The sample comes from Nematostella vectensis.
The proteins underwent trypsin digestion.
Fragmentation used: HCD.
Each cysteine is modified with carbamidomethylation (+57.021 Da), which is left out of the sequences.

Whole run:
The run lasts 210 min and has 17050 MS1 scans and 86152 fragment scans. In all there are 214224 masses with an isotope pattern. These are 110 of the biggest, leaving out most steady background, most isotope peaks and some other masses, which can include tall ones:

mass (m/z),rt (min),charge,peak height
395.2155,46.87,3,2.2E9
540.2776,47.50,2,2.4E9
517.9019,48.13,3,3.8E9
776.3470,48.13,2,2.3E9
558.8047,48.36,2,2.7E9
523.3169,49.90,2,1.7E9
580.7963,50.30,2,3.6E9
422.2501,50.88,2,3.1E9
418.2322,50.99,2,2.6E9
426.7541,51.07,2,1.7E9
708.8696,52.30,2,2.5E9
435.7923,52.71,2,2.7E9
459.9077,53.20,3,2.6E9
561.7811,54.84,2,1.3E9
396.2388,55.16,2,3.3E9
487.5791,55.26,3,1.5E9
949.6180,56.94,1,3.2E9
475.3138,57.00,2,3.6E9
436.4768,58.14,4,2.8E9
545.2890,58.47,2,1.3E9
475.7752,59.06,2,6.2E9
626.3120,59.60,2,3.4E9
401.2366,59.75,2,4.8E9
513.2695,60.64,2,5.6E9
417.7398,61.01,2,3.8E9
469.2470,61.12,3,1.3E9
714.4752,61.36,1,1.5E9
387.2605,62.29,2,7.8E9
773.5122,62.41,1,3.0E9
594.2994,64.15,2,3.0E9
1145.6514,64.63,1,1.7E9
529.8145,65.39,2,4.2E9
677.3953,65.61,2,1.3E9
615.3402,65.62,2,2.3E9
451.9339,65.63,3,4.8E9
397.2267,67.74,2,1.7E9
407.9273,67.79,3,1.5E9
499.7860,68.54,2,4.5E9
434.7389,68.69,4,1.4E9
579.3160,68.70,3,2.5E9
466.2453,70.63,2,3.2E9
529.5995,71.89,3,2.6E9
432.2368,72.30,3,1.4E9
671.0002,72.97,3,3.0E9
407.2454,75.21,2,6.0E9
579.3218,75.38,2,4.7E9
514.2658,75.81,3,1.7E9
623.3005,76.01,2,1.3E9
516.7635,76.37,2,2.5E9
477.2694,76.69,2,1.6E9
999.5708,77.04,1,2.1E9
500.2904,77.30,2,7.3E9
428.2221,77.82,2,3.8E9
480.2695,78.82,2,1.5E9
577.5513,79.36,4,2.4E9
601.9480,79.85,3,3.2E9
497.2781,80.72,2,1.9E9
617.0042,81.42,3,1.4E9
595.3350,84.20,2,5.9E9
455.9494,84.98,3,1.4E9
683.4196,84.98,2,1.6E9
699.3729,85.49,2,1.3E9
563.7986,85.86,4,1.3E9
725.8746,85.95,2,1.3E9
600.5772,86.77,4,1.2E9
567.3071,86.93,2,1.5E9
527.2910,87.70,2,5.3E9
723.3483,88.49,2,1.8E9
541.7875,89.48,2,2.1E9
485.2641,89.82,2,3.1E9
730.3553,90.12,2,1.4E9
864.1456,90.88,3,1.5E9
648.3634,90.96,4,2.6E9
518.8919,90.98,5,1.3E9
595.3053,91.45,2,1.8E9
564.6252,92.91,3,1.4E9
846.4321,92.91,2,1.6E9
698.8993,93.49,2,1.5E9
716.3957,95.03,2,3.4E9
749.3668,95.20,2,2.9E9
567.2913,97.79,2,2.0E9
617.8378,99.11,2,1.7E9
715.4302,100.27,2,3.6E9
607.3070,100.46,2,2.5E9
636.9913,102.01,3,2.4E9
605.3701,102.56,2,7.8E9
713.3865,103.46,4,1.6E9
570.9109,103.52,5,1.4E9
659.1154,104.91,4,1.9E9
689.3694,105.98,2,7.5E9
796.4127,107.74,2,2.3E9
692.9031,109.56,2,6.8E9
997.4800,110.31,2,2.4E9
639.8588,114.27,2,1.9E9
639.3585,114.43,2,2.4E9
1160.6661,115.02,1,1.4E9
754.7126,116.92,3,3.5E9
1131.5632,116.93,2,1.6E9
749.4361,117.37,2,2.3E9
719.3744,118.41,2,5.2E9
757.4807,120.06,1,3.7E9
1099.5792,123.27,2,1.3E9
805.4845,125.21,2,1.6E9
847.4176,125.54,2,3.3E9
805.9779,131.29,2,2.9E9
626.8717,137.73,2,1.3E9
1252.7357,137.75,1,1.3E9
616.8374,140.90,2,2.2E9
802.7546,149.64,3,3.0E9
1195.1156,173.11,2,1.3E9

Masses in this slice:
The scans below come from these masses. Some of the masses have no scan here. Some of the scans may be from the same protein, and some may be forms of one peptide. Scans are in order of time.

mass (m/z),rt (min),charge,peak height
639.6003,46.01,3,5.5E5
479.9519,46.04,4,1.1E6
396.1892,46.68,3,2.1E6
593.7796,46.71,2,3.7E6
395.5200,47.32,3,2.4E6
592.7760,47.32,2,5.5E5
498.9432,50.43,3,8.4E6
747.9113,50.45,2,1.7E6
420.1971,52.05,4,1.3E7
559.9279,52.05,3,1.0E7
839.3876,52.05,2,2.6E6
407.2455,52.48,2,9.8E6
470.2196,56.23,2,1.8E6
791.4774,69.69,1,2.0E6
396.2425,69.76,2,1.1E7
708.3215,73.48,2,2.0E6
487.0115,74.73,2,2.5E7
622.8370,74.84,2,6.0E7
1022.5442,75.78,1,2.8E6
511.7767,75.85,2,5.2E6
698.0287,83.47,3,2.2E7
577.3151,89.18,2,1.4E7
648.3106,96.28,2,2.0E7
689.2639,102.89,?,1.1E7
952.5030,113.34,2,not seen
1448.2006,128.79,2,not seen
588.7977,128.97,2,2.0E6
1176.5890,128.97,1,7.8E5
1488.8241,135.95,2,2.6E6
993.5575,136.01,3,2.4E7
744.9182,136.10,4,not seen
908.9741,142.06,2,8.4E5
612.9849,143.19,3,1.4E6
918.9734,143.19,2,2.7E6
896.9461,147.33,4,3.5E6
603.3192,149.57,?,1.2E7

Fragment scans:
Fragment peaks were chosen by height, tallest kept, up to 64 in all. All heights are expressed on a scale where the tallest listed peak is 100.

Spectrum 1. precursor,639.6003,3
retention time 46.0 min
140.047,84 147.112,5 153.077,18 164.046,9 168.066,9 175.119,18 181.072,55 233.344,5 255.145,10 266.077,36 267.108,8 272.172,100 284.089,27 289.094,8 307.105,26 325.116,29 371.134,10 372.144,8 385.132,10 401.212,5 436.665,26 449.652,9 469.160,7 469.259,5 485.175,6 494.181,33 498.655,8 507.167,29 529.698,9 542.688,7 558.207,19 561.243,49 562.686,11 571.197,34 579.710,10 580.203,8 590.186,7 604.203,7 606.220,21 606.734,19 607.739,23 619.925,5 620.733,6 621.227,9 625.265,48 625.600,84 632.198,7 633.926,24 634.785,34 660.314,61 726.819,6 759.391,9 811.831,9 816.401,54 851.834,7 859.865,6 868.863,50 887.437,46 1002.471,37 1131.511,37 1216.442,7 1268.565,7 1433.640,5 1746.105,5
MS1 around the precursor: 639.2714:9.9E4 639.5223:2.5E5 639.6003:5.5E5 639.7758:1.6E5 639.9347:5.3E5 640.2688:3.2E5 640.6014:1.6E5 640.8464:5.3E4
Matched peaks:
a1+ 153.077
y1+ 175.119
b1+ 181.072
y2-NH3+ 255.145
internal-HE 267.108
y2+ 272.172
b5++ 325.116
b6-NH3++ 385.132
y3+ 401.212
b7-NH3++ 449.652
internal-NCGH 469.160
b8-NH3++ 507.167
b9-NH3++ 542.688
y4+ 561.243
b10-NH3++ 571.197
b10++ 579.710
b11-NH3++ 620.733
b5-NH3+ 632.198
p-NH3+++ 633.926
y11++ 634.785
y5+ 660.314
y14++ 811.831
y7+ 816.401
y15-H2O++ 859.865
y15++ 868.863
y8+ 887.437
y9+ 1002.471
y10+ 1131.511
y11+ 1268.565
Interpretation: [Carbamyl]-HNCGHHEDAGVVCEPR [0.90]

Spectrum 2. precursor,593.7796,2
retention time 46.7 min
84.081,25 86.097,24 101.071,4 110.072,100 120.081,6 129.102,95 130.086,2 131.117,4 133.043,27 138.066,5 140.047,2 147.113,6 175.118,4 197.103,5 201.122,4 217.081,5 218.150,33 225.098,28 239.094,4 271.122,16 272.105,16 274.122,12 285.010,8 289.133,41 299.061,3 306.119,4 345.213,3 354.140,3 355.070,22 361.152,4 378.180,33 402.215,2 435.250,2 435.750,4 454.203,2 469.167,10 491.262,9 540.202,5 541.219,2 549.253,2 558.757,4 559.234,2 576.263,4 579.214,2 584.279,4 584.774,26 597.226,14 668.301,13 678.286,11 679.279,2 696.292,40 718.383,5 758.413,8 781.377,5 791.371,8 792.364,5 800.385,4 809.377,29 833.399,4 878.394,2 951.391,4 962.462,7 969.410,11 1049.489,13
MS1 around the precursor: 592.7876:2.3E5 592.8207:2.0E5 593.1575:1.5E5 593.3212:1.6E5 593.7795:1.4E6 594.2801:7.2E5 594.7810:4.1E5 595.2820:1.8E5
Matched peaks:
K-NH3 immonium 84.081
L/I immonium 86.097
H immonium 110.072
C(cam) immonium 133.043
a2+ 197.103
y2-NH3+ 201.122
internal-SE 217.081
y2+ 218.150
b2+ 225.098
internal-IC 274.122
internal-CK 289.133
b3+ 354.140
y3-NH3+ 361.152
y3+ 378.180
internal-ICK 402.215
b4+ 469.167
y4+ 491.262
b5+ 540.202
b10++ 549.253
b6-H2O+ 579.214
p-H2O++ 584.774
b6+ 597.226
a7+ 668.301
b7-H2O+ 678.286
b7+ 696.292
y7+ 718.383
a8+ 781.377
b8-H2O+ 791.371
b8+ 809.377
b9-H2O+ 951.391
y9+ 962.462
b9+ 969.410
y10+ 1049.489
Interpretation: HSEDAGVICKA [0.99]

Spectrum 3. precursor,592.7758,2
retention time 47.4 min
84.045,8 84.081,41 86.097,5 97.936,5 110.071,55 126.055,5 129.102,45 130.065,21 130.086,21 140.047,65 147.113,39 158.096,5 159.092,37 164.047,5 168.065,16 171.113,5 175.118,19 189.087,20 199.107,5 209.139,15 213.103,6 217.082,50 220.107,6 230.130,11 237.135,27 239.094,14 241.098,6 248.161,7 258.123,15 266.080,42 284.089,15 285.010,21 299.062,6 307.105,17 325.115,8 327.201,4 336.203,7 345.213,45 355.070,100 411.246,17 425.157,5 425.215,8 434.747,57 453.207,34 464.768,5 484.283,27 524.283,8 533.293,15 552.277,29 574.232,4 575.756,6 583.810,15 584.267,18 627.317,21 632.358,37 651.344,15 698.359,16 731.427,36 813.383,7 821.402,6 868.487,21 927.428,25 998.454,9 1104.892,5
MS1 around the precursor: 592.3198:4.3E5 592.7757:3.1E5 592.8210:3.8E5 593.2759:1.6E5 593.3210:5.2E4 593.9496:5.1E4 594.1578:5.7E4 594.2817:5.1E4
Matched peaks:
E-H2O immonium 84.045
H immonium 110.071
y1-NH3+ 158.096
W immonium 159.092
y1+ 175.118
a2+ 230.130
b2+ 258.123
y3+ 411.246
p-NH3++ 584.267
y5+ 627.317
y6+ 698.359
y7+ 813.383
y8+ 927.428
y9+ 998.454
Interpretation: WANDASEHVR [0.99]
Further peaks fit a co-eluting peptide: SEVHVVSTPTK (2+, m/z 592.32): y1+ 147.113, b2+ 217.082, y2+ 248.161, y3+ 345.213, b4+ 453.207, y5+ 533.293, b5+ 552.277, y6+ 632.358, b6+ 651.344, y7+ 731.427, y8+ 868.487

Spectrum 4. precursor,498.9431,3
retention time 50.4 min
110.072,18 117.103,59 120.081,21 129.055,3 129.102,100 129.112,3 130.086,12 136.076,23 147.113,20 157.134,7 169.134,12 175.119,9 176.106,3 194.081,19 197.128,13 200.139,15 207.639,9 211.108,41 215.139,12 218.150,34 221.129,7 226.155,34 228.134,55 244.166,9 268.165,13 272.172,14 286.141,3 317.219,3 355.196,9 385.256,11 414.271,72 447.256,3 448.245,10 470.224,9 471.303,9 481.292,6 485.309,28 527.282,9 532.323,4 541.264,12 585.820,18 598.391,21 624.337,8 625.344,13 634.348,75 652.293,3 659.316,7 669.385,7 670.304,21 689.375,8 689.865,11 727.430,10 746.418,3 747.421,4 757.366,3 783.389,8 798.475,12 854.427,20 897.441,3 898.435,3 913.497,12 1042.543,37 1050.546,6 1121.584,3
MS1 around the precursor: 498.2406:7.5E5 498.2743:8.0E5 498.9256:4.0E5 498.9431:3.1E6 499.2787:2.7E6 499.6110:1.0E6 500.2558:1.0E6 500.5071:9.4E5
Matched peaks:
y1-H2O+ 129.102
y1-NH3+ 130.086
y1+ 147.113
internal-PV-CO 169.134
internal-PV 197.128
a2+ 200.139
y4++ 207.639
b2-NH3+ 211.108
y2+ 218.150
internal-PK 226.155
b2+ 228.134
internal-APV 268.165
y3+ 317.219
internal-PKE 355.196
y4+ 414.271
y9-H2O++ 448.245
internal-PKED 470.224
y5+ 485.309
internal-PKEDA 541.264
y11++ 585.820
y6+ 598.391
y12-H2O++ 625.344
y12++ 634.348
internal-PKEDAE 670.304
y13-H2O++ 689.375
y13-NH3++ 689.865
y7+ 727.430
y8+ 798.475
y9+ 913.497
y10+ 1042.543
Interpretation: VQPKEDAELAPVAK [0.99]

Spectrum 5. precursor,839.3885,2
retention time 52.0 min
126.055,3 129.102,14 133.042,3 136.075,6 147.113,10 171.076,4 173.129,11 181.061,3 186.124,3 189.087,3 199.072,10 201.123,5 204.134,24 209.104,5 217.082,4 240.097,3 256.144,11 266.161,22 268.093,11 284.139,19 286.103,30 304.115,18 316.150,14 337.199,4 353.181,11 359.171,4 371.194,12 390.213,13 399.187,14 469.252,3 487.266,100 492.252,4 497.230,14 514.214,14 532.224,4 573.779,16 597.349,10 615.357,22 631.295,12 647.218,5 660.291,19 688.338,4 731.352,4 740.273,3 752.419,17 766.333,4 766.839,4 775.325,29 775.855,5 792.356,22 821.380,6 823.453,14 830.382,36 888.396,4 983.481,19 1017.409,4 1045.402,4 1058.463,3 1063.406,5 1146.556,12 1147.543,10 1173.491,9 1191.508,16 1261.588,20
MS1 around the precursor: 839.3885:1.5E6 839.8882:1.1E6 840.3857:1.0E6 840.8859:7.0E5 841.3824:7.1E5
Matched peaks:
y1-H2O+ 129.102
C(cam) immonium 133.042
Y immonium 136.075
y1+ 147.113
internal-SI-CO 173.129
y2-H2O+ 186.124
a2+ 189.087
b2-H2O+ 199.072
internal-SI 201.123
y2+ 204.134
internal-AH 209.104
b2+ 217.082
internal-PW-CO 256.144
internal-HK 266.161
internal-PW 284.139
b3-H2O+ 286.103
b3+ 304.115
internal-SID 316.150
internal-AHK 337.199
y3+ 390.213
b4-H2O+ 399.187
y4-H2O+ 469.252
y4+ 487.266
y8++ 492.252
internal-CAHK 497.230
b5-H2O+ 514.214
b5+ 532.224
y9++ 573.779
y5+ 615.357
y10++ 631.295
y12++ 731.352
y6+ 752.419
b13++ 766.333
b13++ isotope 766.839
y7+ 823.453
p-H2O++ 830.382
y8+ 983.481
b9-H2O+ 1045.402
b9+ 1063.406
y9+ 1146.556
b10-H2O+ 1173.491
b10+ 1191.508
y10+ 1261.588
Interpretation: ESSIDYCAHKPWGK [0.99]

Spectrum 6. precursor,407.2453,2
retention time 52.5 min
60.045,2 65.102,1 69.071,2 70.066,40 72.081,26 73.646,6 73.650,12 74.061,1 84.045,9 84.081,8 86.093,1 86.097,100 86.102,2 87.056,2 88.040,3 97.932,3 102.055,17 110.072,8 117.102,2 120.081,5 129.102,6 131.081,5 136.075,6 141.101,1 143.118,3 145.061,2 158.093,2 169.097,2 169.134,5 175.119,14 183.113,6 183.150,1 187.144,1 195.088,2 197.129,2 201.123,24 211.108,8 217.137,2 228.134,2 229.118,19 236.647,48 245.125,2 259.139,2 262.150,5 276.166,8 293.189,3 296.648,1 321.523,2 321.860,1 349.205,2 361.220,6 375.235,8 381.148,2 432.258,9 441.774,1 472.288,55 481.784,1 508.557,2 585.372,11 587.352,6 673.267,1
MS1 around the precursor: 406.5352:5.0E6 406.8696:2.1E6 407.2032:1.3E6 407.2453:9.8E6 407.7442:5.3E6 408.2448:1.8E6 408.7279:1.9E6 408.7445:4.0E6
Matched peaks:
P immonium 70.066
V immonium 72.081
T immonium 74.061
E-H2O immonium 84.045
L/I immonium 86.097
a1+ 102.055
y1-NH3+ 158.093
internal-PV-CO 169.134
y1+ 175.119
internal-PV 197.129
a2+ 201.123
b2-H2O+ 211.108
y4-NH3++ 228.134
b2+ 229.118
y4++ 236.647
y2-NH3+ 259.139
y2+ 276.166
y5++ 293.189
y3+ 375.235
y4+ 472.288
y5+ 585.372
Interpretation: EVLPVTR [0.98]

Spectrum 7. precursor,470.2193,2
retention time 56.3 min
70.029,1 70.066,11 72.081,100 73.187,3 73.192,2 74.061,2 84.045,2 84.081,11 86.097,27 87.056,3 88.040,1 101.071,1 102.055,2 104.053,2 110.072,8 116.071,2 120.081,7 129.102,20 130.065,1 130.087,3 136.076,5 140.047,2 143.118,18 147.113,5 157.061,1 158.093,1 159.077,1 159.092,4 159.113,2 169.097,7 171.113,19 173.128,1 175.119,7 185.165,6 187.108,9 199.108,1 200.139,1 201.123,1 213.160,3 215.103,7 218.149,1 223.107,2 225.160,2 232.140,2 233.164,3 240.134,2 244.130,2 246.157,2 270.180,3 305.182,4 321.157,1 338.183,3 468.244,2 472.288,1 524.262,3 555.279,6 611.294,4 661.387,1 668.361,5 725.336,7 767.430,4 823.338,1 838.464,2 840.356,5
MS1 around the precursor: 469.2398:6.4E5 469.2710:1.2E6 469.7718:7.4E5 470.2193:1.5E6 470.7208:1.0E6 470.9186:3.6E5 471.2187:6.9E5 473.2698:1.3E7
Matched peaks:
V immonium 72.081
N immonium 87.056
D immonium 88.040
Y immonium 136.076
y1-NH3+ 158.093
W immonium 159.092
y1+ 175.119
a2+ 187.108
b2+ 215.103
y2-NH3+ 321.157
y2+ 338.183
y3+ 524.262
y4+ 611.294
y5+ 725.336
y6-NH3+ 823.338
y6+ 840.356
Interpretation: VDNSWYR [0.95]

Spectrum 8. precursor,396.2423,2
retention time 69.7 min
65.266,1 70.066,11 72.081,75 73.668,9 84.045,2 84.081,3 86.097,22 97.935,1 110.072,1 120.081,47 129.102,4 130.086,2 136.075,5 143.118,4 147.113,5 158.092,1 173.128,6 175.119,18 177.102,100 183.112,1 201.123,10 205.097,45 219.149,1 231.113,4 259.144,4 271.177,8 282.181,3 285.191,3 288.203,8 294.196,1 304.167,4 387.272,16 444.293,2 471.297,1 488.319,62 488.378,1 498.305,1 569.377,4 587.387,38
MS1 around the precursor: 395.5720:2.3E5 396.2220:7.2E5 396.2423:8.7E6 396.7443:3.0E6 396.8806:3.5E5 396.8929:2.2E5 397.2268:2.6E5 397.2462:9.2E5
Matched peaks:
V immonium 72.081
L/I immonium 86.097
F immonium 120.081
y1-NH3+ 158.092
internal-VT-CO 173.128
y1+ 175.119
a2+ 177.102
internal-VT-H2O 183.112
internal-VT 201.123
b2+ 205.097
y2-NH3+ 271.177
y5-H2O++ 285.191
y2+ 288.203
y5++ 294.196
b3+ 304.167
y3+ 387.272
y4-NH3+ 471.297
y4+ 488.319
y5-H2O+ 569.377
y5+ 587.387
Interpretation: GFVTVLR [0.99]

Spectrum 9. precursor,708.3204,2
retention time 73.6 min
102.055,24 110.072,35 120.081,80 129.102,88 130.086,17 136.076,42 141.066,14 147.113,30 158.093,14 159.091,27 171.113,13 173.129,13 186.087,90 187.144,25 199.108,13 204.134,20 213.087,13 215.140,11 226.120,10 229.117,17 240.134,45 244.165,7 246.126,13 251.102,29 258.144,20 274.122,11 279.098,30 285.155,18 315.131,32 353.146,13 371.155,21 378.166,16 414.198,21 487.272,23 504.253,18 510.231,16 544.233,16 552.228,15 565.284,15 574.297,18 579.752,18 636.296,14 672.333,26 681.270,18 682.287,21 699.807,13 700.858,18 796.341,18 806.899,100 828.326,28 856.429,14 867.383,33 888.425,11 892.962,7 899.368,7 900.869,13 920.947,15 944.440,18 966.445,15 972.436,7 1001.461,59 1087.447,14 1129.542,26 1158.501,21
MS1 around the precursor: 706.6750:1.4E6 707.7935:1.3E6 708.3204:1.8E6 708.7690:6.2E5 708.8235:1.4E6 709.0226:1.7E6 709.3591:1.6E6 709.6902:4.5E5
Matched peaks:
H immonium 110.072
y1-H2O+ 129.102
y1-NH3+ 130.086
y1+ 147.113
W immonium 159.091
y2+ 204.134
b2-H2O+ 240.134
b2+ 258.144
y4+ 487.272
y9++ 544.233
y5+ 574.297
y10++ 579.752
y11++ 636.296
p-NH3++ 699.807
y8+ 972.436
y10+ 1158.501
Interpretation: [Carbamyl]-TIADCTHSPWGK [0.85] or none of these [0.15]

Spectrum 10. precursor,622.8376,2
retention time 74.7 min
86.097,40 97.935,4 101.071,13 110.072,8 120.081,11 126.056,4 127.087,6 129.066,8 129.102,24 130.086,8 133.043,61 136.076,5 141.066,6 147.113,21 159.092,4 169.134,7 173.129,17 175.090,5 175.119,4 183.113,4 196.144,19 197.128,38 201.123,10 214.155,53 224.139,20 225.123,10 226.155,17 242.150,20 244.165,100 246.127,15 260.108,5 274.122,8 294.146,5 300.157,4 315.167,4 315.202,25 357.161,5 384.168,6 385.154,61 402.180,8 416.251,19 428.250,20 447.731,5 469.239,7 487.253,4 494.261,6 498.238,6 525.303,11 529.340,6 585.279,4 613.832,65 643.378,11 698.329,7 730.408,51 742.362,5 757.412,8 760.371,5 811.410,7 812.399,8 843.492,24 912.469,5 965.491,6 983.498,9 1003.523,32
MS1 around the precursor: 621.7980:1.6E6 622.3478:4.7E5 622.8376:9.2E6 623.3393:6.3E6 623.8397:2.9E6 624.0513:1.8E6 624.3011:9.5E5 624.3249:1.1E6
Matched peaks:
L/I immonium 86.097
a1+ 101.071
y1-H2O+ 129.102
y1-NH3+ 130.086
C(cam) immonium 133.043
y1+ 147.113
internal-LS-CO 173.129
internal-LS-H2O 183.113
internal-LS 201.123
a2+ 214.155
b2-H2O+ 224.139
b2-NH3+ 225.123
y2-H2O+ 226.155
b2+ 242.150
y2+ 244.165
internal-LC-CO 246.127
internal-LC 274.122
internal-LSN 315.167
y3+ 315.202
b3-H2O+ 384.168
b3-NH3+ 385.154
b3+ 402.180
y4+ 416.251
internal-LSNI 428.250
b4-NH3+ 498.238
y5+ 529.340
p-H2O++ 613.832
y6+ 643.378
b6-H2O+ 698.329
y7+ 730.408
b7-H2O+ 811.410
b7-NH3+ 812.399
y8+ 843.492
b9-H2O+ 983.498
y9+ 1003.523
Interpretation: QLCLSNITAPK [0.99]

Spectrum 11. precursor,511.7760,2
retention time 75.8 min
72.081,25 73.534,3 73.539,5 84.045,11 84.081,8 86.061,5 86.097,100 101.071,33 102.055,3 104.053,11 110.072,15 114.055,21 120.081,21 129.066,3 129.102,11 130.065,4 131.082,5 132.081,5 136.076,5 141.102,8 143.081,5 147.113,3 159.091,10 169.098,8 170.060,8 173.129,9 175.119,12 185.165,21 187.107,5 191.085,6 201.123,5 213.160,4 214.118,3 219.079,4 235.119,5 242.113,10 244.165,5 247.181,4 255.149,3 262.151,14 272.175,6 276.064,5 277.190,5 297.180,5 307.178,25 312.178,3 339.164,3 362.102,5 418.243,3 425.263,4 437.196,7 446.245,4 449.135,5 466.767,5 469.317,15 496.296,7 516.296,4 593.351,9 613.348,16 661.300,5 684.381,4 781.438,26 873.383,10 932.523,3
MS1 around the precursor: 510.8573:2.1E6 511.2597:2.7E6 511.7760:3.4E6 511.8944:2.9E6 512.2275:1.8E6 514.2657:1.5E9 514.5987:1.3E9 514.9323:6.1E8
Matched peaks:
Q-NH3 immonium 84.045
a1+ 86.061
L/I immonium 86.097
Q immonium 101.071
M immonium 104.053
b1+ 114.055
y1+ 175.119
a2+ 214.118
b2+ 242.113
y5++ 307.178
b3+ 339.164
y4+ 516.296
y5+ 613.348
y6+ 684.381
y7+ 781.438
Interpretation: [Acetyl]-AQPAPPMIR [0.99]

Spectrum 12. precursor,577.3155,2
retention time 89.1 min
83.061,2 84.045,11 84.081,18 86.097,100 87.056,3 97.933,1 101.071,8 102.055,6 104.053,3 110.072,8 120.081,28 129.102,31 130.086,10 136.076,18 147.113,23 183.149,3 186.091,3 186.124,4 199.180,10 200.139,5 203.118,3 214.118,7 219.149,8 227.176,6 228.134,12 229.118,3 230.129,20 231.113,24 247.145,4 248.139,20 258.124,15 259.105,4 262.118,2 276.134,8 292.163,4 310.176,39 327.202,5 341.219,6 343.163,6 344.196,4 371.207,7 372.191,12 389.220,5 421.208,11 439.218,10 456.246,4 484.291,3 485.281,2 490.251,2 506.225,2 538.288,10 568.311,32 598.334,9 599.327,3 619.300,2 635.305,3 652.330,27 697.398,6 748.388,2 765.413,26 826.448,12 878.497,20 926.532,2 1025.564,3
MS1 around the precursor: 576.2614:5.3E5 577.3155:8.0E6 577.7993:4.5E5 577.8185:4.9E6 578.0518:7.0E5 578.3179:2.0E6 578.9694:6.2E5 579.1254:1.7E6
Matched peaks:
E-H2O immonium 84.045
K-NH3 immonium 84.081
L/I immonium 86.097
N immonium 87.056
a1+ 101.071
E immonium 102.055
F immonium 120.081
y1-H2O+ 129.102
y1-NH3+ 130.086
Y immonium 136.076
y1+ 147.113
internal-NV-CO 186.124
internal-LL-CO 199.180
internal-LN-CO 200.139
internal-NV 214.118
internal-LL 227.176
internal-LN 228.134
internal-VE 229.118
a2+ 248.139
b2-H2O+ 258.124
b2-NH3+ 259.105
b2+ 276.134
y2-H2O+ 292.163
y2+ 310.176
internal-LNV 327.202
internal-LLN 341.219
internal-NVE 343.163
b3-H2O+ 371.207
b3-NH3+ 372.191
b3+ 389.220
y3-H2O+ 421.208
y3+ 439.218
internal-LNVE 456.246
b4-H2O+ 484.291
internal-NVEY 506.225
y4+ 538.288
p-H2O++ 568.311
b5-H2O+ 598.334
y5-NH3+ 635.305
y5+ 652.330
b6-H2O+ 697.398
y6-NH3+ 748.388
y6+ 765.413
b7-H2O+ 826.448
y7+ 878.497
y8+ 1025.564
Interpretation: QFLLNVEYK [0.99]

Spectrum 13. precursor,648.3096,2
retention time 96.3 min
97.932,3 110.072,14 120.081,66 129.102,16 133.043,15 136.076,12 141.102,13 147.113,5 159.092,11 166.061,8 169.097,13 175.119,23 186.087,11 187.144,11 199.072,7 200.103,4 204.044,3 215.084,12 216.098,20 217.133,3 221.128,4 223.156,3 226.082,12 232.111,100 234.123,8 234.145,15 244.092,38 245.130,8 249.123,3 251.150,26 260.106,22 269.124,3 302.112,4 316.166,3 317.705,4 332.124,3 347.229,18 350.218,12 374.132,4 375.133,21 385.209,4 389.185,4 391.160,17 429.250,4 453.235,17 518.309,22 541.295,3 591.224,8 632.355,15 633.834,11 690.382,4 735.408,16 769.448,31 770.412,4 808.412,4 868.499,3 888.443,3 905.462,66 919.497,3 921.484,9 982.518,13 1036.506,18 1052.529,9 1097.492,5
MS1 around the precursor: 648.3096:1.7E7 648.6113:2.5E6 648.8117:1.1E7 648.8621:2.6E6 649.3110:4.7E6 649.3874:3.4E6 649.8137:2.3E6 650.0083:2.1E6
Matched peaks:
y1-H2O+ 129.102
a1+ 133.043
y1+ 147.113
W immonium 159.092
a2+ 232.111
y2+ 234.145
b2+ 260.106
y3+ 347.229
b3+ 375.133
internal-SMAV 389.185
y7+ 735.408
y8+ 921.484
y9+ 1036.506
Interpretation: CVDWSMAVLSK [0.99]
Further peaks fit a co-eluting peptide: LHVKPSISTFTLGQVNVHNPFVR (4+, m/z 648.36): y1+ 175.119, b2+ 251.150, b3+ 350.218, y4+ 518.309, y5+ 632.355, y8+ 982.518

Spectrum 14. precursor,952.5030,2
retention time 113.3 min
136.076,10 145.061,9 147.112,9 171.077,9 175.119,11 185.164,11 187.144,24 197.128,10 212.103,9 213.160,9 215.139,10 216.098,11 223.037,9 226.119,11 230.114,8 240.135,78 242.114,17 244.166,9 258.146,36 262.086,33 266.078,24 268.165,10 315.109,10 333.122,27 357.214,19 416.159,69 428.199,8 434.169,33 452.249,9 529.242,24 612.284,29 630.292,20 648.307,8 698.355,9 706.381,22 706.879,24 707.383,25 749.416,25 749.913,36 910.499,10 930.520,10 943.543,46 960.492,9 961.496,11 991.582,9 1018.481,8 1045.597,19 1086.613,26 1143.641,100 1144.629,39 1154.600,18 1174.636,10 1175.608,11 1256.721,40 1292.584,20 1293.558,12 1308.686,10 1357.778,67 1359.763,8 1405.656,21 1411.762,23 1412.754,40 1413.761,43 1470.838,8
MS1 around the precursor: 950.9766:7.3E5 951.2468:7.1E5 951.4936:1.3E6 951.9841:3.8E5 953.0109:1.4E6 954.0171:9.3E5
Matched peaks:
y1+ 147.112
b2+ 262.086
b3-H2O+ 315.109
b3+ 333.122
b4-H2O+ 416.159
b4+ 434.169
b5-H2O+ 529.242
b6-H2O+ 630.292
b6+ 648.307
y9+ 930.520
y11+ 1086.613
y12+ 1143.641
y13+ 1256.721
y14+ 1357.778
y15+ 1470.838
Interpretation: TCATITIGGVNVAEALVSK [0.90]

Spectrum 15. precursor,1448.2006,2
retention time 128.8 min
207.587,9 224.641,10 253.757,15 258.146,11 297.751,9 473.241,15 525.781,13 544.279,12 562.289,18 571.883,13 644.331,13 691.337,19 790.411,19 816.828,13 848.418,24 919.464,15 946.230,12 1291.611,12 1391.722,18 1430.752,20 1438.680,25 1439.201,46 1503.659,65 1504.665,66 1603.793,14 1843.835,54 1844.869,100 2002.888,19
Matched peaks:
y2-NH3+ 258.146
b4-H2O+ 473.241
b5-H2O+ 544.279
b5+ 562.289
b6-H2O+ 691.337
b7-H2O+ 790.411
y7+ 848.418
b8-H2O+ 919.464
p-NH3++ 1438.680
y13+ 1503.659
y13+ isotope 1504.665
y16+ 1843.835
Interpretation: EFTLAFVELPKDPDQAEDAMEELQK with an M+2 precursor [0.60] or none of these [0.40]

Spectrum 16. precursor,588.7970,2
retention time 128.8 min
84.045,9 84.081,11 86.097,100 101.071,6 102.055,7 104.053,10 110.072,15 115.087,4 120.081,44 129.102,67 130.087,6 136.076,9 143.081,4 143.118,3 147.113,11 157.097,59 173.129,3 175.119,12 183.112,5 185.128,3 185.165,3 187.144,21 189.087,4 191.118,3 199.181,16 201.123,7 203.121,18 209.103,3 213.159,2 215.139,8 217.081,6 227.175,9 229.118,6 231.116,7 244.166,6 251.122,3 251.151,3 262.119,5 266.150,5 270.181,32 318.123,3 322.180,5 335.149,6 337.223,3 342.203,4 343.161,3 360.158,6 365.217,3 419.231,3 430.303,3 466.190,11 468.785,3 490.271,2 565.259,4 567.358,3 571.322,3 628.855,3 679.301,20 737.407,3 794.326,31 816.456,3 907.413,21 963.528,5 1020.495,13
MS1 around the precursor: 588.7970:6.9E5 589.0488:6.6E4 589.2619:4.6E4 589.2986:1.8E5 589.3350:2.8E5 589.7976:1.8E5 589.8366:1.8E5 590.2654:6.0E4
Matched peaks:
L/I immonium 86.097
M immonium 104.053
a1+ 129.102
b1+ 157.097
y1+ 175.119
internal-LL-CO 199.181
internal-LD-CO 201.123
internal-VM-CO 203.121
internal-LL 227.175
internal-LD 229.118
internal-VM 231.116
b2+ 270.181
y2-NH3+ 318.123
y2+ 335.149
internal-LLD 342.203
internal-LDN 343.161
y3+ 466.190
y4+ 565.259
y5+ 679.301
y6+ 794.326
y7+ 907.413
y8+ 1020.495
Interpretation: [Carbamyl]-ILLDNVMCR [0.90]

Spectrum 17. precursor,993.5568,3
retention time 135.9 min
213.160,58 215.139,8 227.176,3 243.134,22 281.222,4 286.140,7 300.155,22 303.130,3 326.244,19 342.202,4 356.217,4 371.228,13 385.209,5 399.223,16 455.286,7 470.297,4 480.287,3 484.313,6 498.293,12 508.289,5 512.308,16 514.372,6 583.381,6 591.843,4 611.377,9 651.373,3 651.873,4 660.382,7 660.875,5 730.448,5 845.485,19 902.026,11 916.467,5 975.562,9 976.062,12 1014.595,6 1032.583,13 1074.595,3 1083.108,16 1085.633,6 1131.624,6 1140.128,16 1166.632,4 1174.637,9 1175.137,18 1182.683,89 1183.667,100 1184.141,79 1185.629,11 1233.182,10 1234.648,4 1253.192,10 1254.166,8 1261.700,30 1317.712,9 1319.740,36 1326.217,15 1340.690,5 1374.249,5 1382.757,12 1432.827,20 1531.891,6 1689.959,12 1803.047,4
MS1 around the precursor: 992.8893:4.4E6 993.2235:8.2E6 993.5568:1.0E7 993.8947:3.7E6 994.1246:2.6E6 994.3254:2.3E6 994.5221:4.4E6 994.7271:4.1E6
Matched peaks:
b2+ 213.160
internal-LE-CO 215.139
internal-IL 227.176
internal-LE 243.134
internal-EGV 286.140
internal-LEG 300.155
internal-SNT 303.130
b3+ 326.244
internal-ILE 356.217
internal-LGTV 371.228
internal-LEGV 399.223
b4+ 455.286
a5+ 484.313
b5+ 512.308
y4+ 514.372
a6+ 583.381
y11++ 591.843
b6+ 611.377
y12-H2O++ 651.373
y12-H2O++ isotope 651.873
y12++ 660.382
y6+ 730.448
y16++ 845.485
y17++ 902.026
y18++ 975.562
y18++ isotope 976.062
y9+ 1014.595
y19++ 1032.583
y20-NH3++ 1074.595
y20++ 1083.108
y10+ 1085.633
y21-NH3++ 1131.624
y21++ 1140.128
y22-H2O++ 1174.637
y22-NH3++ 1175.137
y11+ 1182.683
y23++ 1233.182
y24++ 1261.700
y12+ 1319.740
y25++ 1326.217
y26-NH3++ 1374.249
y26++ 1382.757
y13+ 1432.827
y14+ 1531.891
y16+ 1689.959
y17+ 1803.047
Interpretation: VILEGVSNTNFLGTVIHPAGNISELLLR with an M+2 precursor [0.99]

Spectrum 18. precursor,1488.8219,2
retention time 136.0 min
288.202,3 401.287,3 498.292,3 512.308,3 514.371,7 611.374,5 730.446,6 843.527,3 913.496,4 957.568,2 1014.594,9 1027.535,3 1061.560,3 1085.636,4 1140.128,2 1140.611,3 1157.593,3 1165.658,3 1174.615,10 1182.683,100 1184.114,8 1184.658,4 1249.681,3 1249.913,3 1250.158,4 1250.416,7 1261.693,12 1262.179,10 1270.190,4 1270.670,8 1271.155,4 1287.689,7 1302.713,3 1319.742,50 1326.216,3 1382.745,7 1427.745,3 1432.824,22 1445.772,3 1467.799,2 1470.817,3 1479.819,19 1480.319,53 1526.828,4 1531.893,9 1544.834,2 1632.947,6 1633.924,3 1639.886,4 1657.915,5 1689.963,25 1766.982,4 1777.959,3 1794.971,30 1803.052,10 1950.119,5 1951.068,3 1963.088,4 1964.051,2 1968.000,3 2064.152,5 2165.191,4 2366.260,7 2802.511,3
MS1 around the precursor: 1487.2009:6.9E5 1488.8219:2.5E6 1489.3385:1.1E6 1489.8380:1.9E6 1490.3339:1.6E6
Matched peaks:
y2+ 288.202
y3+ 401.287
b5+ 512.308
y4+ 514.371
b6+ 611.374
y6+ 730.446
y7+ 843.527
b9+ 913.496
y8+ 957.568
y9+ 1014.594
b10+ 1027.535
y10+ 1085.636
y21++ 1140.128
b11-NH3+ 1157.593
y11-NH3+ 1165.658
b11+ 1174.615
y11+ 1182.683
y24++ 1261.693
b12-NH3+ 1270.670
b12+ 1287.689
y12-NH3+ 1302.713
y12+ 1319.742
y25++ 1326.216
y26++ 1382.745
b14-H2O+ 1427.745
y13+ 1432.824
b14+ 1445.772
p-H2O++ 1479.819
p-NH3++ 1480.319
b15-H2O+ 1526.828
y14+ 1531.893
b15+ 1544.834
y15+ 1632.947
b16-H2O+ 1639.886
b16+ 1657.915
y16+ 1689.963
a17+ 1766.982
b17-NH3+ 1777.959
b17+ 1794.971
y17+ 1803.052
y18+ 1950.119
b19+ 1963.088
y19+ 2064.152
y20+ 2165.191
y22+ 2366.260
b27+ 2802.511
Interpretation: VILEGVSNTNFLGTVIHPAGNISELLLR [0.90]

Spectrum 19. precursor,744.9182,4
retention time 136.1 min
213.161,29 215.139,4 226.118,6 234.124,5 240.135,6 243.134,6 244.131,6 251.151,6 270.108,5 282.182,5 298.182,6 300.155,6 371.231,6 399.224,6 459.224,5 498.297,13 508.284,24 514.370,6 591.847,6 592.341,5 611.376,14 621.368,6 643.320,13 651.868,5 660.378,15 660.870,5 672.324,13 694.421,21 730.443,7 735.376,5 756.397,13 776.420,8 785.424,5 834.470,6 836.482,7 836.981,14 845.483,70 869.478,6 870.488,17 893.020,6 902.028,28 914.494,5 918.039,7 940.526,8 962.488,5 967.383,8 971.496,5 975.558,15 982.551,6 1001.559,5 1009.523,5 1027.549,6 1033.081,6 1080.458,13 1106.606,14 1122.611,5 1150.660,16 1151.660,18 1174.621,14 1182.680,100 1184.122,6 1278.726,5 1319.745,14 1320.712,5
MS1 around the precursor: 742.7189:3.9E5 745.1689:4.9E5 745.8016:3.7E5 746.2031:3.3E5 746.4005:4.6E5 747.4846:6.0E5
Same neutral mass as scan 18, at another charge and at about the same time. Shared peaks include scan 18's b6+, b10+, b11+, y4+, y6+, y11+ and y12+.
Matched peaks:
b2+ 213.161
internal-LE-CO 215.139
internal-PAG 226.118
internal-LE 243.134
internal-GVS 244.131
internal-IH 251.151
internal-LEG 300.155
internal-LGTV 371.231
internal-LEGV 399.224
y4+ 514.370
y11++ 591.847
b6+ 611.376
y12-NH3++ 651.868
y12++ 660.378
y6+ 730.443
y16-H2O++ 836.482
y16-NH3++ 836.981
y16++ 845.483
y17-H2O++ 893.020
y17++ 902.028
y18++ 975.558
b20-H2O++ 1001.559
b10-H2O+ 1009.523
b10+ 1027.549
b11+ 1174.621
y11+ 1182.680
y12+ 1319.745
Interpretation: VILEGVSNTNFLGTVIHPAGNISELLLR [0.90]

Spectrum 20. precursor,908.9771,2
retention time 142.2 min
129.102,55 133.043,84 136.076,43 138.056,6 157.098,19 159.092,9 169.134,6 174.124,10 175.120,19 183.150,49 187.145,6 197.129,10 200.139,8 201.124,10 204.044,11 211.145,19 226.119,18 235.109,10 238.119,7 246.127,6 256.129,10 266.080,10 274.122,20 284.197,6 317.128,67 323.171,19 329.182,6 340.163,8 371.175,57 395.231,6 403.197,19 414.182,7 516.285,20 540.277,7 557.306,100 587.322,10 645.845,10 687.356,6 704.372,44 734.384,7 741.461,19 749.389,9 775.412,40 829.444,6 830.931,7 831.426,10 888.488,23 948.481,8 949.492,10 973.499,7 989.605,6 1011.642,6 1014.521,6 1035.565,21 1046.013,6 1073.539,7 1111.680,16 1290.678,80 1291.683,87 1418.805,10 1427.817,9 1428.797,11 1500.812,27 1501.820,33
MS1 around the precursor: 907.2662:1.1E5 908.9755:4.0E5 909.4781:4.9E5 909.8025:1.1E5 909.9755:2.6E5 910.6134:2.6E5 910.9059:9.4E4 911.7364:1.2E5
Matched peaks:
a1+ 129.102
C(cam) immonium 133.043
b1+ 157.098
internal-PL-CO 183.150
y2-H2O+ 200.139
y2-NH3+ 201.124
internal-PL 211.145
internal-PSA-H2O 238.119
internal-PSA 256.129
b2+ 317.128
y3-NH3+ 329.182
internal-PNQ 340.163
internal-CPL 371.175
internal-PLPS 395.231
internal-PSAF 403.197
b3+ 414.182
internal-PSAFI 516.285
y5-NH3+ 540.277
y5+ 557.306
internal-PSAFIA 587.322
y12++ 645.845
y6-NH3+ 687.356
y6+ 704.372
y7+ 775.412
y15++ 830.931
y15++ isotope 831.426
y8+ 888.488
y9+ 1035.565
y12+ 1290.678
y12+ isotope 1291.683
y14+ 1500.812
y14+ isotope 1501.820
Interpretation: [Carbamyl]-LCPLPSAFIAFPNQAK [0.90]

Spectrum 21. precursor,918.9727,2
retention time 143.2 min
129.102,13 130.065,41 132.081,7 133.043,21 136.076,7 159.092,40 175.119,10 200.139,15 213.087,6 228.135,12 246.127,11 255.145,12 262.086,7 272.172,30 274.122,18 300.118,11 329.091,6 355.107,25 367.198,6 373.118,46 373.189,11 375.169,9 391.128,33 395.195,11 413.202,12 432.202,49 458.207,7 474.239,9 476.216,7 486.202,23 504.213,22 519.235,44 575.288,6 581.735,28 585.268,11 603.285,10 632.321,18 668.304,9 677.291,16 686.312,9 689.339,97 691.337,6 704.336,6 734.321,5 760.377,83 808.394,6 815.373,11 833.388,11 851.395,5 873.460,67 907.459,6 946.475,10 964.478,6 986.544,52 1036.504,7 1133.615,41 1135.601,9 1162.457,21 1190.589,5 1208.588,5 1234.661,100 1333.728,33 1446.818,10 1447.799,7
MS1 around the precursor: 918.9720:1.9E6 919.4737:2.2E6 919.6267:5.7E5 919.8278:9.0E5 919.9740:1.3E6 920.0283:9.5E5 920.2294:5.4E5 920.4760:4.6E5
Matched peaks:
C(cam) immonium 133.043
y1+ 175.119
b2-H2O+ 213.087
internal-CL-CO 246.127
y2-NH3+ 255.145
internal-TC 262.086
y2+ 272.172
internal-CL 274.122
b3-H2O+ 373.118
internal-CLV 373.189
internal-TCL 375.169
b3+ 391.128
y3+ 432.202
internal-ISCP 458.207
internal-TCLV 474.239
a4+ 476.216
b4-H2O+ 486.202
b4+ 504.213
y4+ 519.235
a5+ 575.288
b5-H2O+ 585.268
b5+ 603.285
y5+ 632.321
b6-H2O+ 686.312
y6+ 689.339
y7+ 760.377
b7-H2O+ 833.388
b7+ 851.395
y8+ 873.460
b8-H2O+ 946.475
b8+ 964.478
y9+ 986.544
y10+ 1133.615
y11+ 1234.661
y12+ 1333.728
y13+ 1446.818
Interpretation: ETCLVTFLLAGISCPR [0.99]

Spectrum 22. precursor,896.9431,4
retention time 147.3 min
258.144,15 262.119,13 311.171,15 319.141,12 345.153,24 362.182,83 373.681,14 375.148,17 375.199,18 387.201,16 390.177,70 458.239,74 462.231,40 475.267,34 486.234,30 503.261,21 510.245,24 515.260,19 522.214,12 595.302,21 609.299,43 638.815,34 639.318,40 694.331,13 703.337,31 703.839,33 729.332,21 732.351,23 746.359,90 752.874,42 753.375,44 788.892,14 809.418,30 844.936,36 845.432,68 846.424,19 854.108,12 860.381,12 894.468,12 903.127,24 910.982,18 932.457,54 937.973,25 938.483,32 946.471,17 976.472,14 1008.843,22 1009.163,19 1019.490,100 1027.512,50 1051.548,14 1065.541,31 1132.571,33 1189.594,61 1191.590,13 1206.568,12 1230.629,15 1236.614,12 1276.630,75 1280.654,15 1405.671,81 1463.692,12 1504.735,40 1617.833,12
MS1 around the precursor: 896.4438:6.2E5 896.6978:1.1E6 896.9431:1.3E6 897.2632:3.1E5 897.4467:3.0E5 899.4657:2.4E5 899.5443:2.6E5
Matched peaks:
internal-SVA 258.144
internal-NF 262.119
internal-GNF 319.141
a4+ 362.182
y6++ 373.681
internal-GWM 375.148
y3+ 375.199
b4+ 390.177
y4+ 462.231
a5+ 475.267
b5-NH3+ 486.234
b5+ 503.261
y9++ 510.245
internal-GWMF 522.214
y11++ 595.302
y5+ 609.299
y12++ 638.815
y12++ isotope 639.318
y13-H2O++ 694.331
y13++ 703.337
y13++ isotope 703.839
b7-NH3+ 729.332
b13-H2O++ 732.351
b7+ 746.359
y14++ 752.874
y14++ isotope 753.375
y15++ 809.418
y16++ 844.936
y7+ 845.432
b8-NH3+ 860.381
y17++ 894.468
y8+ 932.457
y18++ 937.973
y26+++ 946.471
y9+ 1019.490
y28+++ 1027.512
y20++ 1051.548
y10+ 1132.571
y11+ 1189.594
y23++ 1230.629
y12+ 1276.630
y13+ 1405.671
b13-H2O+ 1463.692
y14+ 1504.735
y15+ 1617.833
Interpretation: AGNFIGWMFVDDKNLSVALVESGLSSVHFSAER with an M+2 precursor [0.55] or AGNFIGWMFVDDKN[Deamidated]LSVALVESGLSSVHFSAER with an M+1 precursor [0.40]

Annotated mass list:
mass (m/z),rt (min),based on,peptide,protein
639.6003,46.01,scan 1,[Carbamyl]-HNCGHHEDAGVVCEPR,SRCR domain-containing protein (A7STB9)
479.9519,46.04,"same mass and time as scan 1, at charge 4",[Carbamyl]-HNCGHHEDAGVVCEPR,SRCR domain-containing protein (A7STB9)
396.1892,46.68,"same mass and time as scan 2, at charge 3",HSEDAGVICKA,SRCR domain-containing protein (A7STB9)
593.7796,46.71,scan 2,HSEDAGVICKA,SRCR domain-containing protein (A7STB9)
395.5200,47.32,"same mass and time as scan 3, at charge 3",WANDASEHVR,Staphylococcal nuclease domain-containing protein 1 (A7RXU0)
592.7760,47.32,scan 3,WANDASEHVR,Staphylococcal nuclease domain-containing protein 1 (A7RXU0)
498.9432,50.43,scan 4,VQPKEDAELAPVAK,Staphylococcal nuclease domain-containing protein 1 (A7RXU0)
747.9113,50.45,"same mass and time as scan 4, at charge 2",VQPKEDAELAPVAK,Staphylococcal nuclease domain-containing protein 1 (A7RXU0)
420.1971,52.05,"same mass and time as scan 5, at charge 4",ESSIDYCAHKPWGK,SRCR domain-containing protein (A7STB9)
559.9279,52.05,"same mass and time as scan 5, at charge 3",ESSIDYCAHKPWGK,SRCR domain-containing protein (A7STB9)
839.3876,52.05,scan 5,ESSIDYCAHKPWGK,SRCR domain-containing protein (A7STB9)
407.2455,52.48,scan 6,EVLPVTR,Staphylococcal nuclease domain-containing protein 1 (A7RXU0)
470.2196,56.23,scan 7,VDNSWYR,Staphylococcal nuclease domain-containing protein 1 (A7RXU0)
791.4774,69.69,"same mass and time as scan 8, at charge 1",GFVTVLR,Staphylococcal nuclease domain-containing protein 1 (A7RXU0)
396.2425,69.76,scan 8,GFVTVLR,Staphylococcal nuclease domain-containing protein 1 (A7RXU0)
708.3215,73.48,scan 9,[Carbamyl]-TIADCTHSPWGK,SRCR domain-containing protein (A7STB9)
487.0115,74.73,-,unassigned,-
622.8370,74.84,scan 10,QLCLSNITAPK,Staphylococcal nuclease domain-containing protein 1 (A7RXU0)
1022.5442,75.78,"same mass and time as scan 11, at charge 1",[Acetyl]-AQPAPPMIR,Staphylococcal nuclease domain-containing protein 1 (A7RXU0)
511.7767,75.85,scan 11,[Acetyl]-AQPAPPMIR,Staphylococcal nuclease domain-containing protein 1 (A7RXU0)
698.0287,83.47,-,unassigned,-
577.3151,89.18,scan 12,QFLLNVEYK,Staphylococcal nuclease domain-containing protein 1 (A7RXU0)
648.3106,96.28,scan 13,CVDWSMAVLSK,Staphylococcal nuclease domain-containing protein 1 (A7RXU0)
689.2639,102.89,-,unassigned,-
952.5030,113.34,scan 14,TCATITIGGVNVAEALVSK,Staphylococcal nuclease domain-containing protein 1 (A7RXU0)
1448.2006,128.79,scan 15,EFTLAFVELPKDPDQAEDAMEELQK with an M+2 precursor (uncertain),"Staphylococcal nuclease domain-containing protein 1 (A7RXU0), if the peptide is right"
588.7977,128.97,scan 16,[Carbamyl]-ILLDNVMCR,SRCR domain-containing protein (A7STB9)
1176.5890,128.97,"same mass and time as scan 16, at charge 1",[Carbamyl]-ILLDNVMCR,SRCR domain-containing protein (A7STB9)
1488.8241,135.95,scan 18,VILEGVSNTNFLGTVIHPAGNISELLLR,Staphylococcal nuclease domain-containing protein 1 (A7RXU0)
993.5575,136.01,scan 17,VILEGVSNTNFLGTVIHPAGNISELLLR with an M+2 precursor,Staphylococcal nuclease domain-containing protein 1 (A7RXU0)
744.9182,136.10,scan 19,VILEGVSNTNFLGTVIHPAGNISELLLR,Staphylococcal nuclease domain-containing protein 1 (A7RXU0)
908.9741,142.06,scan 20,[Carbamyl]-LCPLPSAFIAFPNQAK,Staphylococcal nuclease domain-containing protein 1 (A7RXU0)
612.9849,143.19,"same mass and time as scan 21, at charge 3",ETCLVTFLLAGISCPR,Staphylococcal nuclease domain-containing protein 1 (A7RXU0)
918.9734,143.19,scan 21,ETCLVTFLLAGISCPR,Staphylococcal nuclease domain-containing protein 1 (A7RXU0)
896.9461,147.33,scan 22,AGNFIGWMFVDDKNLSVALVESGLSSVHFSAER with an M+2 precursor (uncertain),Staphylococcal nuclease domain-containing protein 1 (A7RXU0)
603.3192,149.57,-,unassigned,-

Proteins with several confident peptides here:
- Scans 1, 2, 5, 9 and 16: 5 peptides of SRCR domain-containing protein (NEMVEDRAFT_v1g130928, A7STB9). These scans cover residues 81-110, 287-295, 300-311 and 316-326 of its 326 residues.
- Scans 3, 4, 6, 7, 8, 10, 11, 12, 13, 14, 17, 18, 19, 20, 21 and 22: 14 peptides of Staphylococcal nuclease domain-containing protein 1 (NEMVEDRAFT_v1g183195, A7RXU0). These scans cover residues 2-10, 37-47, 155-164, 252-279, 285-295, 367-380, 428-453, 536-551, 597-629, 731-737, 760-782 and 813-821 of its 897 residues. Scan 15 may belong here too.